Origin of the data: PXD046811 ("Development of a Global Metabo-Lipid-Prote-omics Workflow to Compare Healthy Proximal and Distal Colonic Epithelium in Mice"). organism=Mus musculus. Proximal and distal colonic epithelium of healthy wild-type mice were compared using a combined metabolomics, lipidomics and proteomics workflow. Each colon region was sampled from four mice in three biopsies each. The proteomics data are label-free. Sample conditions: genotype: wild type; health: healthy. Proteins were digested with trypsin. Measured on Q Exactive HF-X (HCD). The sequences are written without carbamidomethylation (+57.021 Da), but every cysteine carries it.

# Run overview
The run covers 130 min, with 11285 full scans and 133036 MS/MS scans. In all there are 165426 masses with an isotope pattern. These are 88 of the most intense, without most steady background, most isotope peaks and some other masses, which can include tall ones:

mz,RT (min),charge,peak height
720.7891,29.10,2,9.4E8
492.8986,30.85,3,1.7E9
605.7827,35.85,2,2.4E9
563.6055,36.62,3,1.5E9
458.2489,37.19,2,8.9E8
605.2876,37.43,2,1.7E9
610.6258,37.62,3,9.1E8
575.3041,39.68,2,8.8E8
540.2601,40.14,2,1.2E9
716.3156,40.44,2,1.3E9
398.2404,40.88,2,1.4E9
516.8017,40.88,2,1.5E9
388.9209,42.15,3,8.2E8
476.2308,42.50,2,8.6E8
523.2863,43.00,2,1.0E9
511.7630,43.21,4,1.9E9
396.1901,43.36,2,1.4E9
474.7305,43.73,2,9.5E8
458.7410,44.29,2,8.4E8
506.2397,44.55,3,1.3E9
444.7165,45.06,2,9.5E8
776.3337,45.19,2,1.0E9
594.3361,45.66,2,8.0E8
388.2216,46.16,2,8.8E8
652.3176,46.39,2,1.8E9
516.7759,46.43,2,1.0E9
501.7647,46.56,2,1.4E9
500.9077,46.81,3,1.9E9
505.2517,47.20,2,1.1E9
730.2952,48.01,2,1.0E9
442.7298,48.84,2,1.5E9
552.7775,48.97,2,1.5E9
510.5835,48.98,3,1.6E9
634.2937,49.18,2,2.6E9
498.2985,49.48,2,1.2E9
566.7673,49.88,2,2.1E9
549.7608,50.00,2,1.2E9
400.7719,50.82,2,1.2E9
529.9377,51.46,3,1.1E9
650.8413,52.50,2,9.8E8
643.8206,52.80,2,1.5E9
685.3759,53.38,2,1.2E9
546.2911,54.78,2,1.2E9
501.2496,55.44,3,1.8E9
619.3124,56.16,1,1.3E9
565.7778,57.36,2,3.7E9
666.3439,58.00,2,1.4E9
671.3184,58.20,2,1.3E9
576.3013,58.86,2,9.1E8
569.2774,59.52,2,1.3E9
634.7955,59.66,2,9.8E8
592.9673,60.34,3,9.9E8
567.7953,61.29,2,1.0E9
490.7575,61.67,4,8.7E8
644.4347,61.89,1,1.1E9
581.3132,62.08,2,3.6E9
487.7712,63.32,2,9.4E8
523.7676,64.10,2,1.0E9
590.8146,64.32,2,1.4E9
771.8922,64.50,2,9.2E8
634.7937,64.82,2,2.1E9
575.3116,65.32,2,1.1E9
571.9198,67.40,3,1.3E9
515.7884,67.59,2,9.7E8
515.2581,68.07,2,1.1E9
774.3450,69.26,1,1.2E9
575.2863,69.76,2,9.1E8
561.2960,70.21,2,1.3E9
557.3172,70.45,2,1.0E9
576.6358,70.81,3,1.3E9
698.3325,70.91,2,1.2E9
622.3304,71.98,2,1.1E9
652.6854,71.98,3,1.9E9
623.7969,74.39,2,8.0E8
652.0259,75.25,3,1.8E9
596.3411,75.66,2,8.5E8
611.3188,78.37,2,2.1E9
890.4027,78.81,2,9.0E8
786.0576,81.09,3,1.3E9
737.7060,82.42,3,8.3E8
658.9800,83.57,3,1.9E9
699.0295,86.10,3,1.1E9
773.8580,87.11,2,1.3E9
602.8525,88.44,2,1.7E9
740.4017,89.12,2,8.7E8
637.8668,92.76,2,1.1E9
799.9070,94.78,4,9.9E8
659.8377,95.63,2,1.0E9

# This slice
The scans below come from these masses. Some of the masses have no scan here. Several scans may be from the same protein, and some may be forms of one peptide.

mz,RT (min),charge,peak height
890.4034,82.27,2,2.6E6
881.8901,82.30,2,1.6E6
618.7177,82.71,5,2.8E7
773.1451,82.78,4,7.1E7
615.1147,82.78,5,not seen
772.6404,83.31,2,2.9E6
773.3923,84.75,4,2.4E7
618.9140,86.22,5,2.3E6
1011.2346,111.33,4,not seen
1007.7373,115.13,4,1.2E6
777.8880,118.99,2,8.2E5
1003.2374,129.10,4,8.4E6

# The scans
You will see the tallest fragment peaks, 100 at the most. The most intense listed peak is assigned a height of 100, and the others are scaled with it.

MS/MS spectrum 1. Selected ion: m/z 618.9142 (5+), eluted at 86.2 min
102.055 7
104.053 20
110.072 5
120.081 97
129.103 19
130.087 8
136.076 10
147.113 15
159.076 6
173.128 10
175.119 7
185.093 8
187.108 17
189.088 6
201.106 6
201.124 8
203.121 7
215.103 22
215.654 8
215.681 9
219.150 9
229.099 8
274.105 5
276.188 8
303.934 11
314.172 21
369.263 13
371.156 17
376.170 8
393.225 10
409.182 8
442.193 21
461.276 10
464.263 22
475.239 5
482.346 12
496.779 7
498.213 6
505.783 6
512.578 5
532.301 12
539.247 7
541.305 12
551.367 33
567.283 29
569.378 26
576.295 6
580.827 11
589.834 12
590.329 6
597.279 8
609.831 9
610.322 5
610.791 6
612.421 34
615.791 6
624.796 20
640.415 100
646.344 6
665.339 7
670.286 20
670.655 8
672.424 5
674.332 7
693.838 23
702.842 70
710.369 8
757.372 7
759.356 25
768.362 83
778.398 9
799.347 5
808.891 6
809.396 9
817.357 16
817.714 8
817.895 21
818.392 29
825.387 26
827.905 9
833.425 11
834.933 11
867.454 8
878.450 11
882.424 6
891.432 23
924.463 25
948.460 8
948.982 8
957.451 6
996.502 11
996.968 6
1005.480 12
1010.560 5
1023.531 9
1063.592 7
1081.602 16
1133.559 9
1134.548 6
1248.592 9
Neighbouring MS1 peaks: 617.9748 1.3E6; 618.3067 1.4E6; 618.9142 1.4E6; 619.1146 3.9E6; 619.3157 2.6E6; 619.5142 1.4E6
Annotation:
147.113	y1 +K
461.276	y4 +NSL
576.295	y5 +D
867.454	y7 +KY
996.502	y8 +E
1133.559	y9 +H
567.283	y9²⁺
1248.592	y10 +N(deam)
624.796	y10²⁺
674.332	y11²⁺ +V
702.842	y12²⁺ +G
768.362	y13²⁺ +M
512.578	y13³⁺
817.895	y14²⁺ +V
891.432	y15²⁺ +F
1005.480	y17²⁺ +PM
670.655	y17³⁺
817.714	y22³⁺
369.263	b3 +RVI
482.346	b4 +I
569.378	b5 +S
640.415	b6 +A
1010.560	b10
505.783	b10²⁺
1081.602	b11 +A
541.305	b11²⁺
589.834	b12²⁺ +P
129.103	y1-H2O
130.087	y1-NH3
615.791	y10-H2O²⁺
693.838	y12-H2O²⁺
759.356	y13-H2O²⁺
808.891	y14-H2O²⁺
882.424	y15-H2O²⁺
996.968	y17-NH3²⁺
551.367	b5-H2O
276.188	b5-H2O²⁺
496.779	b10-H2O²⁺
1063.592	b11-H2O
532.301	b11-H2O²⁺
580.827	b12-H2O²⁺
646.344	b13-H2O²⁺
834.933	b16-H2O²⁺
612.421	a6
159.076	SA internal
173.128	IS-CO internal
185.093	PS internal
187.108	VN(deam)-CO internal
201.106	PM-CO internal
201.124	IS internal
215.103	VN(deam) internal
229.099	PM internal
274.105	SAD internal
371.156	PSAD internal
376.170	PMF internal
409.182	GVN(deam)H internal
442.193	PSADA internal
475.239	PMFV internal
539.247	PSADAP internal
102.055	E immonium
104.053	M immonium
110.072	H immonium
120.081	F immonium
136.076	Y immonium
809.396	y14-H2O²⁺+i
818.392	y14²⁺+i
Potential peptides: {"RVIISAPSADAPMFVMGVN(deam)HEKYDNSLK": 0.99}

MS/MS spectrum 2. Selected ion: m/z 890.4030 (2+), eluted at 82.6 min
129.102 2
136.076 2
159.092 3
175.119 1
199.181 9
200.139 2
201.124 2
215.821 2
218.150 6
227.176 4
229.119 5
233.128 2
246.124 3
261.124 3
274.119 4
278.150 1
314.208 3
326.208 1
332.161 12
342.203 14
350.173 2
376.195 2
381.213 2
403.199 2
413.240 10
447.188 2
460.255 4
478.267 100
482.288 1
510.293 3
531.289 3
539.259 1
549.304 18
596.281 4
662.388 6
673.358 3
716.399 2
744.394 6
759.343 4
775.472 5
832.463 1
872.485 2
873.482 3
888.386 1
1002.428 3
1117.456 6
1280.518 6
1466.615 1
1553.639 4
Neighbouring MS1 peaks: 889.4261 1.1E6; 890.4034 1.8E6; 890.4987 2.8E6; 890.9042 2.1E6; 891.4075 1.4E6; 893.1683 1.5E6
Annotation:
175.119	y1 +R
376.195	y3 +SN
539.259	y4 +Y
596.281	y5 +G
759.343	y6 +Y
888.386	y7 +E
1002.428	y8 +N
1117.456	y9 +D
1280.518	y10 +Y
1553.639	y12 +SW
227.176	b2 +LI
314.208	b3 +S
199.181	a2
136.076	Y immonium
159.092	W immonium
Potential peptides: {"LISWYDNEYGYSNR": 0.99}

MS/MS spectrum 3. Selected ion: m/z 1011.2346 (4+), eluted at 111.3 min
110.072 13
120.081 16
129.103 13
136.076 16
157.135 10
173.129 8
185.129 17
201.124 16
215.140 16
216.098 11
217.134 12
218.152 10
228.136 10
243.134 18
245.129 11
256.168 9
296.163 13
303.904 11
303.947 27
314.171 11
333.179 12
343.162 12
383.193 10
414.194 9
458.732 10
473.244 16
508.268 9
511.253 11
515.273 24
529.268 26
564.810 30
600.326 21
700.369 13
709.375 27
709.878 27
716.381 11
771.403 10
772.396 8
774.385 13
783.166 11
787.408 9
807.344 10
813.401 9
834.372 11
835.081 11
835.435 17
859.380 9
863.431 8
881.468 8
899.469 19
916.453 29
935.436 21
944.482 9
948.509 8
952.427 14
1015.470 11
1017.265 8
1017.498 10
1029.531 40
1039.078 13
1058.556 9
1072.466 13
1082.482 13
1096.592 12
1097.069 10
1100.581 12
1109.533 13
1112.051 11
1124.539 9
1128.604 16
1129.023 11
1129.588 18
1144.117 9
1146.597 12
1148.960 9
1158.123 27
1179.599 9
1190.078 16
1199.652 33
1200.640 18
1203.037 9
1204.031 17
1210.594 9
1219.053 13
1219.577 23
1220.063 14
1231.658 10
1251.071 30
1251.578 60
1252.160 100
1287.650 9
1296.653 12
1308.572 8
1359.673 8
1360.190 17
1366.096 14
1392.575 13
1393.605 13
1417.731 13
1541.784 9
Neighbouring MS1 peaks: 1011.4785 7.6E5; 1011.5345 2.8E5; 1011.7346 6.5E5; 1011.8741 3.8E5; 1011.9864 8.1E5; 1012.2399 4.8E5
Annotation:
529.268	y5
935.436	y8 +QYD
1082.482	y9 +F
1392.575	y11 +YM(ox)
1072.466	y17²⁺
1129.023	y18²⁺ +I
1251.071	y20²⁺ +PF
834.372	y20³⁺
1308.572	y21²⁺ +D
256.168	b3 +AAI
787.408	b8
916.453	b9 +E
458.732	b9²⁺
1029.531	b10 +I
515.273	b10²⁺
1128.604	b11 +V
564.810	b11²⁺
1199.652	b12 +A
600.326	b12²⁺
1541.784	b15 +IND
771.403	b15²⁺
129.103	y1-H2O
511.253	y5-H2O
343.162	IND internal
700.369	PFIDLN internal
110.072	H immonium
120.081	F immonium
136.076	Y immonium
1251.578	y20²⁺+i
Potential peptides: {"AAICSGKVEIVAINDPFIDLNYM(ox)VYM(ox)FQYDSTHGK": 0.90}

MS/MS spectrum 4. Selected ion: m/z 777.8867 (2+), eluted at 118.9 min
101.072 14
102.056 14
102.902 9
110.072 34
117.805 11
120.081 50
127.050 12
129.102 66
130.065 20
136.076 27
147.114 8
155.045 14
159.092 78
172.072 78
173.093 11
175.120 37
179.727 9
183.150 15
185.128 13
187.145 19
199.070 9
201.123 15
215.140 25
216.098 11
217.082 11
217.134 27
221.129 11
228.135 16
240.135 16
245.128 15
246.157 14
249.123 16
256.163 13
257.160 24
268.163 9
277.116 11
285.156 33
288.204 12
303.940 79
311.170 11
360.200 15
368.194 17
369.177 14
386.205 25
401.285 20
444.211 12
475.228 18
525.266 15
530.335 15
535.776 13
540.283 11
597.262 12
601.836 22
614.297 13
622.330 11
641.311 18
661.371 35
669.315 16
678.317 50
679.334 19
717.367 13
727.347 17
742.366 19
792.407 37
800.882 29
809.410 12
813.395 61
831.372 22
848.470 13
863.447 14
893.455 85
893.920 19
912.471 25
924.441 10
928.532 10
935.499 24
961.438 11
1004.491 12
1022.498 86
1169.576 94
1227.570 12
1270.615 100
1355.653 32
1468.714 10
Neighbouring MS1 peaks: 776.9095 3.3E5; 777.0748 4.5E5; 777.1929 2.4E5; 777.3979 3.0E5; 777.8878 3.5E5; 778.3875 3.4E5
Annotation:
175.120	y1 +R
288.204	y2 +L
401.285	y3 +I
530.335	y4 +E
661.371	y5 +M
792.407	y6 +M
893.455	y7 +T
1022.498	y8 +E
1169.576	y9 +F
1270.615	y10 +T
172.072	b2 +GN
285.156	b3 +I
386.205	b4 +T
1004.491	y8-H2O
155.045	b2-NH3
368.194	b4-H2O
369.177	b4-NH3
257.160	a3
102.056	E immonium
120.081	F immonium
Potential peptides: {"GNITFETMMEILR": 0.99}

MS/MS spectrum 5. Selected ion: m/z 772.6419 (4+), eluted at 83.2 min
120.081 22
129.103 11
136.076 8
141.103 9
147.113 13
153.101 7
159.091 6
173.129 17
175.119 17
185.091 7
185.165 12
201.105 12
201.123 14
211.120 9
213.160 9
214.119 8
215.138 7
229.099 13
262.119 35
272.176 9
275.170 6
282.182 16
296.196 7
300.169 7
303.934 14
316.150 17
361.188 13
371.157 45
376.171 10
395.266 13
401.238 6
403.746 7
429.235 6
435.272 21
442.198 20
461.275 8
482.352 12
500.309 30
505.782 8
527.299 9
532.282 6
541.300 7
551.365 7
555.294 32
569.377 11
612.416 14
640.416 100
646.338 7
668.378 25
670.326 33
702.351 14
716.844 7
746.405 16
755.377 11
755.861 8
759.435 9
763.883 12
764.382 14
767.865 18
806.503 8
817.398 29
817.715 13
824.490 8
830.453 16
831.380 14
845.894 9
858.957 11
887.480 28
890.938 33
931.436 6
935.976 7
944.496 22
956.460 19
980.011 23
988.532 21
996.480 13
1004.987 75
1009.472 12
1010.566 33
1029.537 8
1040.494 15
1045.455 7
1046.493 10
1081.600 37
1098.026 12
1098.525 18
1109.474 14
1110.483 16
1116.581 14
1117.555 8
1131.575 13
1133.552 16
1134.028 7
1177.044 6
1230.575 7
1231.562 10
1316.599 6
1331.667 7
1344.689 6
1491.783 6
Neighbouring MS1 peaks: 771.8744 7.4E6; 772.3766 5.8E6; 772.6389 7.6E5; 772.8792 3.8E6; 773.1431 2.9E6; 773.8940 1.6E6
Annotation: nothing assigned
Potential peptides: no confident match

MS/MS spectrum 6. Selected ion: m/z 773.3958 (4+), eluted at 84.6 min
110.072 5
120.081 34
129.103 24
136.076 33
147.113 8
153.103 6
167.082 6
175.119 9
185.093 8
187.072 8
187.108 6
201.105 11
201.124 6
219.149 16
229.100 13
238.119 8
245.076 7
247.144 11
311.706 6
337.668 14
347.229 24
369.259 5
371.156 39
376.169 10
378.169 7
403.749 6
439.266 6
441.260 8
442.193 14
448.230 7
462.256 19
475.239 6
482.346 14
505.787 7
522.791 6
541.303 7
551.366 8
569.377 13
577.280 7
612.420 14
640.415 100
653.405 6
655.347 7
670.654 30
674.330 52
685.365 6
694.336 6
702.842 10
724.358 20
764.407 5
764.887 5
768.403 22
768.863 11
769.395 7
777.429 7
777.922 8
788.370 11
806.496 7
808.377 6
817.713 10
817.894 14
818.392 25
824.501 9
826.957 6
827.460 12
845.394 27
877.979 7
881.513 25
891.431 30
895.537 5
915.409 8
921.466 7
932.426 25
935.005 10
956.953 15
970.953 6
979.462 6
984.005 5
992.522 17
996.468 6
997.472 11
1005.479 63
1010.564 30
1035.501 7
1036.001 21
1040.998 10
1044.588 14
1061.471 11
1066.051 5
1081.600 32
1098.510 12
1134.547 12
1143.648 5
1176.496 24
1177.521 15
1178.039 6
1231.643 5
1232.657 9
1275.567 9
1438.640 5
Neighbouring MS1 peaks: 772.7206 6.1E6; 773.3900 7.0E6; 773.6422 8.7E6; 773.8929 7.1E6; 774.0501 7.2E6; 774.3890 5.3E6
The same neutral mass as scan 1, at another charge, but 2 min earlier. A modification may sit on another residue here, which would move the fragments between the two sites. The peaks in common include scan 1's y1, y11²⁺, y12²⁺, y14²⁺, y15²⁺, y17²⁺, y17³⁺ and y22³⁺.
Annotation:
147.113	y1 +K
347.229	y3 +SL
462.256	y4 +N(deam)
577.280	y5 +D
1134.547	y9
674.330	y11²⁺ +VN
702.842	y12²⁺ +G
817.894	y14²⁺ +VM
891.431	y15²⁺ +F
956.953	y16²⁺ +M
1005.479	y17²⁺ +P
670.654	y17³⁺
1040.998	y18²⁺ +A
694.336	y18³⁺
1098.510	y19²⁺ +D
817.713	y22³⁺ +PSA
369.259	b3 +RVI
482.346	b4 +I
569.377	b5 +S
640.415	b6 +A
824.501	b8 +PS
895.537	b9 +A
1010.564	b10 +D
505.787	b10²⁺
1081.600	b11 +A
541.303	b11²⁺
655.347	b13²⁺ +PM
129.103	y1-H2O
996.468	y17-H2O²⁺
551.366	b5-H2O
311.706	b6-H2O²⁺
806.496	b8-H2O
403.749	b8-H2O²⁺
439.266	b9-H2O²⁺
612.420	a6
167.082	PS-H2O internal
185.093	PS internal
187.072	AD internal
201.105	PM-CO internal
201.124	IS internal
219.149	FV-CO internal
229.100	PM internal
247.144	FV internal
371.156	PSAD internal
376.169	PMF internal
442.193	PSADA internal
475.239	PMFV internal
110.072	H immonium
120.081	F immonium
136.076	Y immonium
818.392	y14²⁺+i
Potential peptides: {"RVIISAPSADAPMFVMGVNHEKYDN(deam)SLK": 0.98}

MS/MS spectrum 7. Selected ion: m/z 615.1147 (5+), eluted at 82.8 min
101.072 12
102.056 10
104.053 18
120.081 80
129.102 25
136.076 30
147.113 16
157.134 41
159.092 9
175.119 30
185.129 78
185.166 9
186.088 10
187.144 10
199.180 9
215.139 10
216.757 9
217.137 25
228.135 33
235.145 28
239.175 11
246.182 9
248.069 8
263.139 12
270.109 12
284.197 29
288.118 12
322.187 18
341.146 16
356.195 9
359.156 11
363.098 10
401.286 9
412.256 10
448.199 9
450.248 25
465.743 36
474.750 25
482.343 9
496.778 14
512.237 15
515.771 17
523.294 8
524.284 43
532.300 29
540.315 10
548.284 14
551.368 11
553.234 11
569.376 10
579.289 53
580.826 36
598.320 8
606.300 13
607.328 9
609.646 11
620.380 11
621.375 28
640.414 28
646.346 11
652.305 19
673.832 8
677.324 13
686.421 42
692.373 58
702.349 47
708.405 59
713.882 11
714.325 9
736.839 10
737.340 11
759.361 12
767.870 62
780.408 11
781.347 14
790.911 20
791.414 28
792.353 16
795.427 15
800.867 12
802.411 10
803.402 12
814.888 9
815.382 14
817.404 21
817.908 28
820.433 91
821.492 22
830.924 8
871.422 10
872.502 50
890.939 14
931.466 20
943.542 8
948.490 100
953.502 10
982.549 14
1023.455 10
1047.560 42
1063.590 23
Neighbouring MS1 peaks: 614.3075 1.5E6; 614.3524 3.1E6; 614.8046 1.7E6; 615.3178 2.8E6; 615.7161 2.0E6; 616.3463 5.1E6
Annotation:
147.113	y1 +K
702.349	y12²⁺
767.870	y13²⁺ +M
817.404	y14²⁺ +V
890.939	y15²⁺ +F
482.343	b4
569.376	b5 +S
640.414	b6 +A
496.778	b10²⁺
1063.590	b11 +A
532.300	b11²⁺
580.826	b12²⁺ +P
646.346	b13²⁺ +M
129.102	y1-H2O
759.361	y13-NH3²⁺
551.368	b5-H2O
523.294	b11-H2O²⁺
102.056	E immonium
104.053	M immonium
120.081	F immonium
136.076	Y immonium
817.908	y14²⁺+i
Potential peptides: {"RVIISAPSAD(-h2o)APMFVMGVNHEKYDNSLK": 0.20, "RVIISAPS(-h2o)ADAPMFVMGVNHEKYDNSLK": 0.20, "something unlisted": 0.60}

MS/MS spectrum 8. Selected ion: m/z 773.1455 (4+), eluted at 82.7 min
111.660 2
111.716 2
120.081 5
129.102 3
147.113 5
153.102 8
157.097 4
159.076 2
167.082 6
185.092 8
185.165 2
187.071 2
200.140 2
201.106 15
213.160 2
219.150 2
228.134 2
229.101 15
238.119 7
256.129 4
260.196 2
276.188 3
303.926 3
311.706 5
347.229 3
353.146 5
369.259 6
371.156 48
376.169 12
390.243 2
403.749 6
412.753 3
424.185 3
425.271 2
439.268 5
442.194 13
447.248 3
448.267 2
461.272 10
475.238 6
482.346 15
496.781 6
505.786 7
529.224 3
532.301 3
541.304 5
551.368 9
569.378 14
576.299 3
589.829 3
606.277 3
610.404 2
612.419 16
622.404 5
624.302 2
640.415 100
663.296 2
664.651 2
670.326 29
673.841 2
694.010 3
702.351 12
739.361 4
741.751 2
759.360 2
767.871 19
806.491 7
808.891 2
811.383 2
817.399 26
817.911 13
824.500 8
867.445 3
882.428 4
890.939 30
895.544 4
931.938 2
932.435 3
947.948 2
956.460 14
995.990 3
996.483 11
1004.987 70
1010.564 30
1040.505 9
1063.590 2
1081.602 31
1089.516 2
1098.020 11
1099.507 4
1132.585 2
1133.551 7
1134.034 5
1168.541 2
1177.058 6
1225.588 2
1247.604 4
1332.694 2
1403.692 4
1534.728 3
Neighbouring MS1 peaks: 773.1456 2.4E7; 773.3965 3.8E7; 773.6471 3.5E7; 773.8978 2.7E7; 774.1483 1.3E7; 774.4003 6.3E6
Compared with scan 1, this peptide measures about 0.98 Da lighter. The peaks in common include scan 1's b10²⁺, b11, b11²⁺, b12²⁺, y1, y4, y5 and y9. Moved by the same mass, divided by the ion's charge: that scan's y10 to 1247.604, y10²⁺ to 624.302, y11²⁺ to 673.841, y12²⁺ to 702.351, y13²⁺ to 767.871.
Annotation:
147.113	y1 +K
260.196	y2 +L
347.229	y3 +S
461.272	y4 +N
576.299	y5 +D
739.361	y6 +Y
1133.551	y9 +HEK
1247.604	y10 +N
624.302	y10²⁺
673.841	y11²⁺ +V
1403.692	y12 +G
702.351	y12²⁺
1534.728	y13 +M
767.871	y13²⁺
817.399	y14²⁺ +V
890.939	y15²⁺ +F
956.460	y16²⁺ +M
1004.987	y17²⁺ +P
670.326	y17³⁺
1040.505	y18²⁺ +A
694.010	y18³⁺
1098.020	y19²⁺ +D
1177.058	y21²⁺ +SA
1225.588	y22²⁺ +P
369.259	b3 +RVI
482.346	b4 +I
569.378	b5 +S
640.415	b6 +A
824.500	b8 +PS
412.753	b8²⁺
895.544	b9 +A
1010.564	b10 +D
505.786	b10²⁺
1081.602	b11 +A
541.304	b11²⁺
589.829	b12²⁺ +P
129.102	y1-H2O
759.360	y13-NH3²⁺
808.891	y14-NH3²⁺
882.428	y15-NH3²⁺
947.948	y16-NH3²⁺
1168.541	y21-NH3²⁺
551.368	b5-H2O
276.188	b5-H2O²⁺
622.404	b6-H2O
311.706	b6-H2O²⁺
806.491	b8-H2O
403.749	b8-H2O²⁺
439.268	b9-H2O²⁺
496.781	b10-H2O²⁺
1063.590	b11-H2O
532.301	b11-H2O²⁺
612.419	a6
157.097	GV internal
159.076	SA internal
167.082	PS-H2O internal
185.092	PS internal
185.165	VI-CO internal
187.071	AD internal
201.106	PM-CO internal
213.160	VI internal
229.101	PM internal
238.119	SAP-H2O internal
256.129	SAP internal
371.156	PSAD internal
376.169	PMF internal
442.194	PSADA internal
475.238	PMFV internal
606.277	PMFVM internal
663.296	PMFVMG internal
120.081	F immonium
Potential peptides: {"RVIISAPSADAPMFVMGVNHEKYDNSLK": 0.99}

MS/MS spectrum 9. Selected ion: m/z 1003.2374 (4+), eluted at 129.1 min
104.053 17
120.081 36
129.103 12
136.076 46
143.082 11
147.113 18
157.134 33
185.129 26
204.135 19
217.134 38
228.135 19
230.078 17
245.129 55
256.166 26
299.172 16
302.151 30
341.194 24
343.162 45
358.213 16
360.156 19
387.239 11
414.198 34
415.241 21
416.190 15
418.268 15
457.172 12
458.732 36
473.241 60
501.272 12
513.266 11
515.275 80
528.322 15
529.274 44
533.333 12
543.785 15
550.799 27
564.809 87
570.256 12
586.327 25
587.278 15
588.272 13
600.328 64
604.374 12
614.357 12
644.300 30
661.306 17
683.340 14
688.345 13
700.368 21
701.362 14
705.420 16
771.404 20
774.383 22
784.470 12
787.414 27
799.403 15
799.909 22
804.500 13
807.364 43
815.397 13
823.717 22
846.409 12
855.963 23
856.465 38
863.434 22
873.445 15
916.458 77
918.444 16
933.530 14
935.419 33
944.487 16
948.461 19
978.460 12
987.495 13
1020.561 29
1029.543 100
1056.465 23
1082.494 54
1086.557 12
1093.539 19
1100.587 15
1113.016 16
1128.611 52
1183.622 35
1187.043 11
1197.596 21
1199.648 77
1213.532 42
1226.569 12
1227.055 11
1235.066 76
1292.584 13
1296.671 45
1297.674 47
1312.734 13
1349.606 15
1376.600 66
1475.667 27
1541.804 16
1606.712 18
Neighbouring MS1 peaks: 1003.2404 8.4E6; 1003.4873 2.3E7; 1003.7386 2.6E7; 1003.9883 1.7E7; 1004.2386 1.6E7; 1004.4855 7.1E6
Against scan 3, the neutral mass is about 31.99 Da lighter. Recurring here: scan 3's b11²⁺, b12, b12²⁺, b15, b15²⁺, y5, y8 and y9. Moved by the same mass, divided by the ion's charge: that scan's y17²⁺ to 1056.465, y18²⁺ to 1113.016, y20²⁺ to 1235.066, y20³⁺ to 823.717, y21²⁺ to 1292.584.
Annotation:
147.113	y1 +K
204.135	y2 +G
341.194	y3 +H
529.274	y5 +ST
644.300	y6 +D
807.364	y7 +Y
935.419	y8 +Q
1082.494	y9 +F
1213.532	y10 +M
1376.600	y11 +Y
1475.667	y12 +V
1606.712	y13 +M
1056.465	y17²⁺
1113.016	y18²⁺ +I
1235.066	y20²⁺ +PF
823.717	y20³⁺
1292.584	y21²⁺ +D
1349.606	y22²⁺ +N
143.082	b2 +AA
256.166	b3 +I
688.345	b7
787.414	b8 +V
916.458	b9 +E
458.732	b9²⁺
1029.543	b10 +I
515.275	b10²⁺
1128.611	b11 +V
564.809	b11²⁺
1199.648	b12 +A
600.328	b12²⁺
1312.734	b13 +I
1541.804	b15 +ND
771.404	b15²⁺
129.103	y1-H2O
157.134	AI-CO internal
185.129	AI internal
217.134	PF-CO internal
228.135	IN internal
230.078	ND internal
245.129	PF internal
299.172	AIN internal
343.162	IND internal
358.213	PFI internal
360.156	DPF internal
414.198	AIND internal
473.241	DPFI internal
586.327	PFIDL internal
700.368	PFIDLN internal
104.053	M immonium
120.081	F immonium
136.076	Y immonium
Potential peptides: {"AAICSGKVEIVAINDPFIDLNYMVYMFQYDSTHGK": 0.99}

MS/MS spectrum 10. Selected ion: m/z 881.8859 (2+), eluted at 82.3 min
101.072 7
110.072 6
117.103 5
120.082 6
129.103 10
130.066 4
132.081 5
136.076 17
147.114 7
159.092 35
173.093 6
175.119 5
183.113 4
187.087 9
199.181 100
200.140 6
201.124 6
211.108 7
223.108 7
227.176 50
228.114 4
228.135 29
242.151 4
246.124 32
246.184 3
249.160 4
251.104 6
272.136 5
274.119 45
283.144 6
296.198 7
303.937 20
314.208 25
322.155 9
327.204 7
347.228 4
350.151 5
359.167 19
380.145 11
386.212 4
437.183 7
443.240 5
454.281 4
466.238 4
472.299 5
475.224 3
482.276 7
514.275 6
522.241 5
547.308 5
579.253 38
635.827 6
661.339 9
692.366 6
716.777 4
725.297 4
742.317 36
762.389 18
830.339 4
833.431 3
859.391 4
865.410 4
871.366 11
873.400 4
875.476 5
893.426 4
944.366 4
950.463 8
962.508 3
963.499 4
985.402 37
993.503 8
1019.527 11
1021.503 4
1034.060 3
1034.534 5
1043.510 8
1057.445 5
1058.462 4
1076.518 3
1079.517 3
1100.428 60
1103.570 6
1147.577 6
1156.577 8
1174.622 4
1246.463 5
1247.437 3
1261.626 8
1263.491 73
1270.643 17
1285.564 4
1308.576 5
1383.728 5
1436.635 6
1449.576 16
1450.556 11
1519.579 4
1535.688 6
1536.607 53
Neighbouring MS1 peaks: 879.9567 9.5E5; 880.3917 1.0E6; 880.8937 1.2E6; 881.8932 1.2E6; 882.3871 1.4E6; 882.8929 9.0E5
Against scan 2, the neutral mass is about 17.03 Da lighter. The peaks in common include that scan's b2, b3 and y1. Shifted by that mass: that scan's y3 to 359.167, y5 to 579.253, y6 to 742.317, y7 to 871.366, y8 to 985.402.
Annotation:
175.119	y1 +R
272.136	y2 +N(-nh3)
359.167	y3 +S
579.253	y5 +GY
742.317	y6 +Y
871.366	y7 +E
985.402	y8 +N
1100.428	y9 +D
1263.491	y10 +Y
1449.576	y11 +W
725.297	y11²⁺
1536.607	y12 +S
227.176	b2 +LI
314.208	b3 +S
1246.463	y10-NH3
716.777	y11-NH3²⁺
1519.579	y12-NH3
296.198	b3-H2O
482.276	b4-H2O
199.181	a2
183.113	IS-H2O internal
201.124	IS internal
223.108	YS-CO internal
246.124	SW-CO internal
251.104	YS internal
274.119	SW internal
322.155	WY-CO internal
350.151	WY internal
437.183	SWY internal
136.076	Y immonium
159.092	W immonium
Potential peptides: {"LISWYDNEYGYSN(-nh3)R": 0.75, "something unlisted": 0.25}

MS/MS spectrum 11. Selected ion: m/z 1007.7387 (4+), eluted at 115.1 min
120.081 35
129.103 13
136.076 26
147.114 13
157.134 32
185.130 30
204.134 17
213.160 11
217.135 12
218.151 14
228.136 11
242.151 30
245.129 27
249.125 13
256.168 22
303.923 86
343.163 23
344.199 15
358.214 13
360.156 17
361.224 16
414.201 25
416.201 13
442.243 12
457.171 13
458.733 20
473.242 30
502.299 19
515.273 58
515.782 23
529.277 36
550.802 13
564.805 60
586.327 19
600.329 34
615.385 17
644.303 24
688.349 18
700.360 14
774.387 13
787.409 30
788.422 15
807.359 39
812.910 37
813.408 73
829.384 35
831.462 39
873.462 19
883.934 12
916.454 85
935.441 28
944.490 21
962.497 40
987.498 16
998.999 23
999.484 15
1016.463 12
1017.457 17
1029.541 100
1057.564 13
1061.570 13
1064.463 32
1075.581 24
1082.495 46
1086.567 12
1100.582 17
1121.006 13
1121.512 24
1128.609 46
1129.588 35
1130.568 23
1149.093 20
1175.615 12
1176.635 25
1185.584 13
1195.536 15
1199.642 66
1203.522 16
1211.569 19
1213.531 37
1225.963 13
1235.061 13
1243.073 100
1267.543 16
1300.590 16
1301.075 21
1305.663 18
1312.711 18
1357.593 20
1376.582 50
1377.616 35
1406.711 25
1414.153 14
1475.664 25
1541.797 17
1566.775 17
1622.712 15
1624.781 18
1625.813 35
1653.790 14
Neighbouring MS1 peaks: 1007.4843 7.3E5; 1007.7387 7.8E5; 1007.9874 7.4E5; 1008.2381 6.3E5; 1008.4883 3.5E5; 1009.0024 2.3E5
Annotation:
147.114	y1 +K
204.134	y2 +G
442.243	y4 +TH
529.277	y5 +S
644.303	y6 +D
807.359	y7 +Y
1082.495	y9 +FQ
1213.531	y10 +M
1376.582	y11 +Y
1475.664	y12 +V
1622.712	y13 +M(ox)
1064.463	y17²⁺
1121.006	y18²⁺ +I
1243.073	y20²⁺ +PF
1300.590	y21²⁺ +D
1357.593	y22²⁺ +N
1414.153	y23²⁺ +I
256.168	b3 +AAI
416.201	b4 +C
688.349	b7 +SGK
787.409	b8 +V
916.454	b9 +E
458.733	b9²⁺
1029.541	b10 +I
515.273	b10²⁺
1128.609	b11 +V
564.805	b11²⁺
1199.642	b12 +A
600.329	b12²⁺
1312.711	b13 +I
1541.797	b15 +ND
129.103	y1-H2O
1195.536	y10-H2O
998.999	b19-NH3²⁺
157.134	AI-CO internal
185.130	AI internal
213.160	IV internal
217.135	PF-CO internal
228.136	IN internal
245.129	PF internal
343.163	IND internal
358.214	PFI internal
360.156	DPF internal
414.201	AIND internal
473.242	DPFI internal
586.327	PFIDL internal
120.081	F immonium
136.076	Y immonium
1121.512	y18²⁺+i
Potential peptides: {"AAICSGKVEIVAINDPFIDLNYM(ox)VYMFQYDSTHGK as its M+2 isotope": 0.98}

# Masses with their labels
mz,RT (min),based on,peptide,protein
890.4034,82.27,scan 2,LISWYDNEYGYSNR,Gapdh
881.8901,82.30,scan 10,LISWYDNEYGYSN(-nh3)R (uncertain),"Gapdh, if the peptide is right"
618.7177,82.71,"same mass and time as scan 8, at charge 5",RVIISAPSADAPMFVMGVNHEKYDNSLK,Gapdh
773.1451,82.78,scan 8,RVIISAPSADAPMFVMGVNHEKYDNSLK,Gapdh
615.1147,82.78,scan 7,RVIISAPSAD(-h2o)APMFVMGVNHEKYDNSLK (only a guess),"Gapdh, if the peptide is right"
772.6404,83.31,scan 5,unlabelled,-
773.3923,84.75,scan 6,RVIISAPSADAPMFVMGVNHEKYDN(deam)SLK,Gapdh
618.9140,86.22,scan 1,RVIISAPSADAPMFVMGVN(deam)HEKYDNSLK,Gapdh
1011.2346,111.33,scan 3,AAICSGKVEIVAINDPFIDLNYM(ox)VYM(ox)FQYDSTHGK,Gapdh
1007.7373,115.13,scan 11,AAICSGKVEIVAINDPFIDLNYM(ox)VYMFQYDSTHGK as its M+2 isotope,Gapdh
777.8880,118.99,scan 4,GNITFETMMEILR,Scrn3
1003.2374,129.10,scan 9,AAICSGKVEIVAINDPFIDLNYMVYMFQYDSTHGK,Gapdh

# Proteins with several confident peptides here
- Scans 1, 2, 3, 6, 8, 9 and 11: 3 peptides of Glyceraldehyde-3-phosphate dehydrogenase (Gapdh, P16858). These scans cover residues 19-53, 116-143 and 308-321 of its 333 residues. Scans 7 and 10 may belong here too.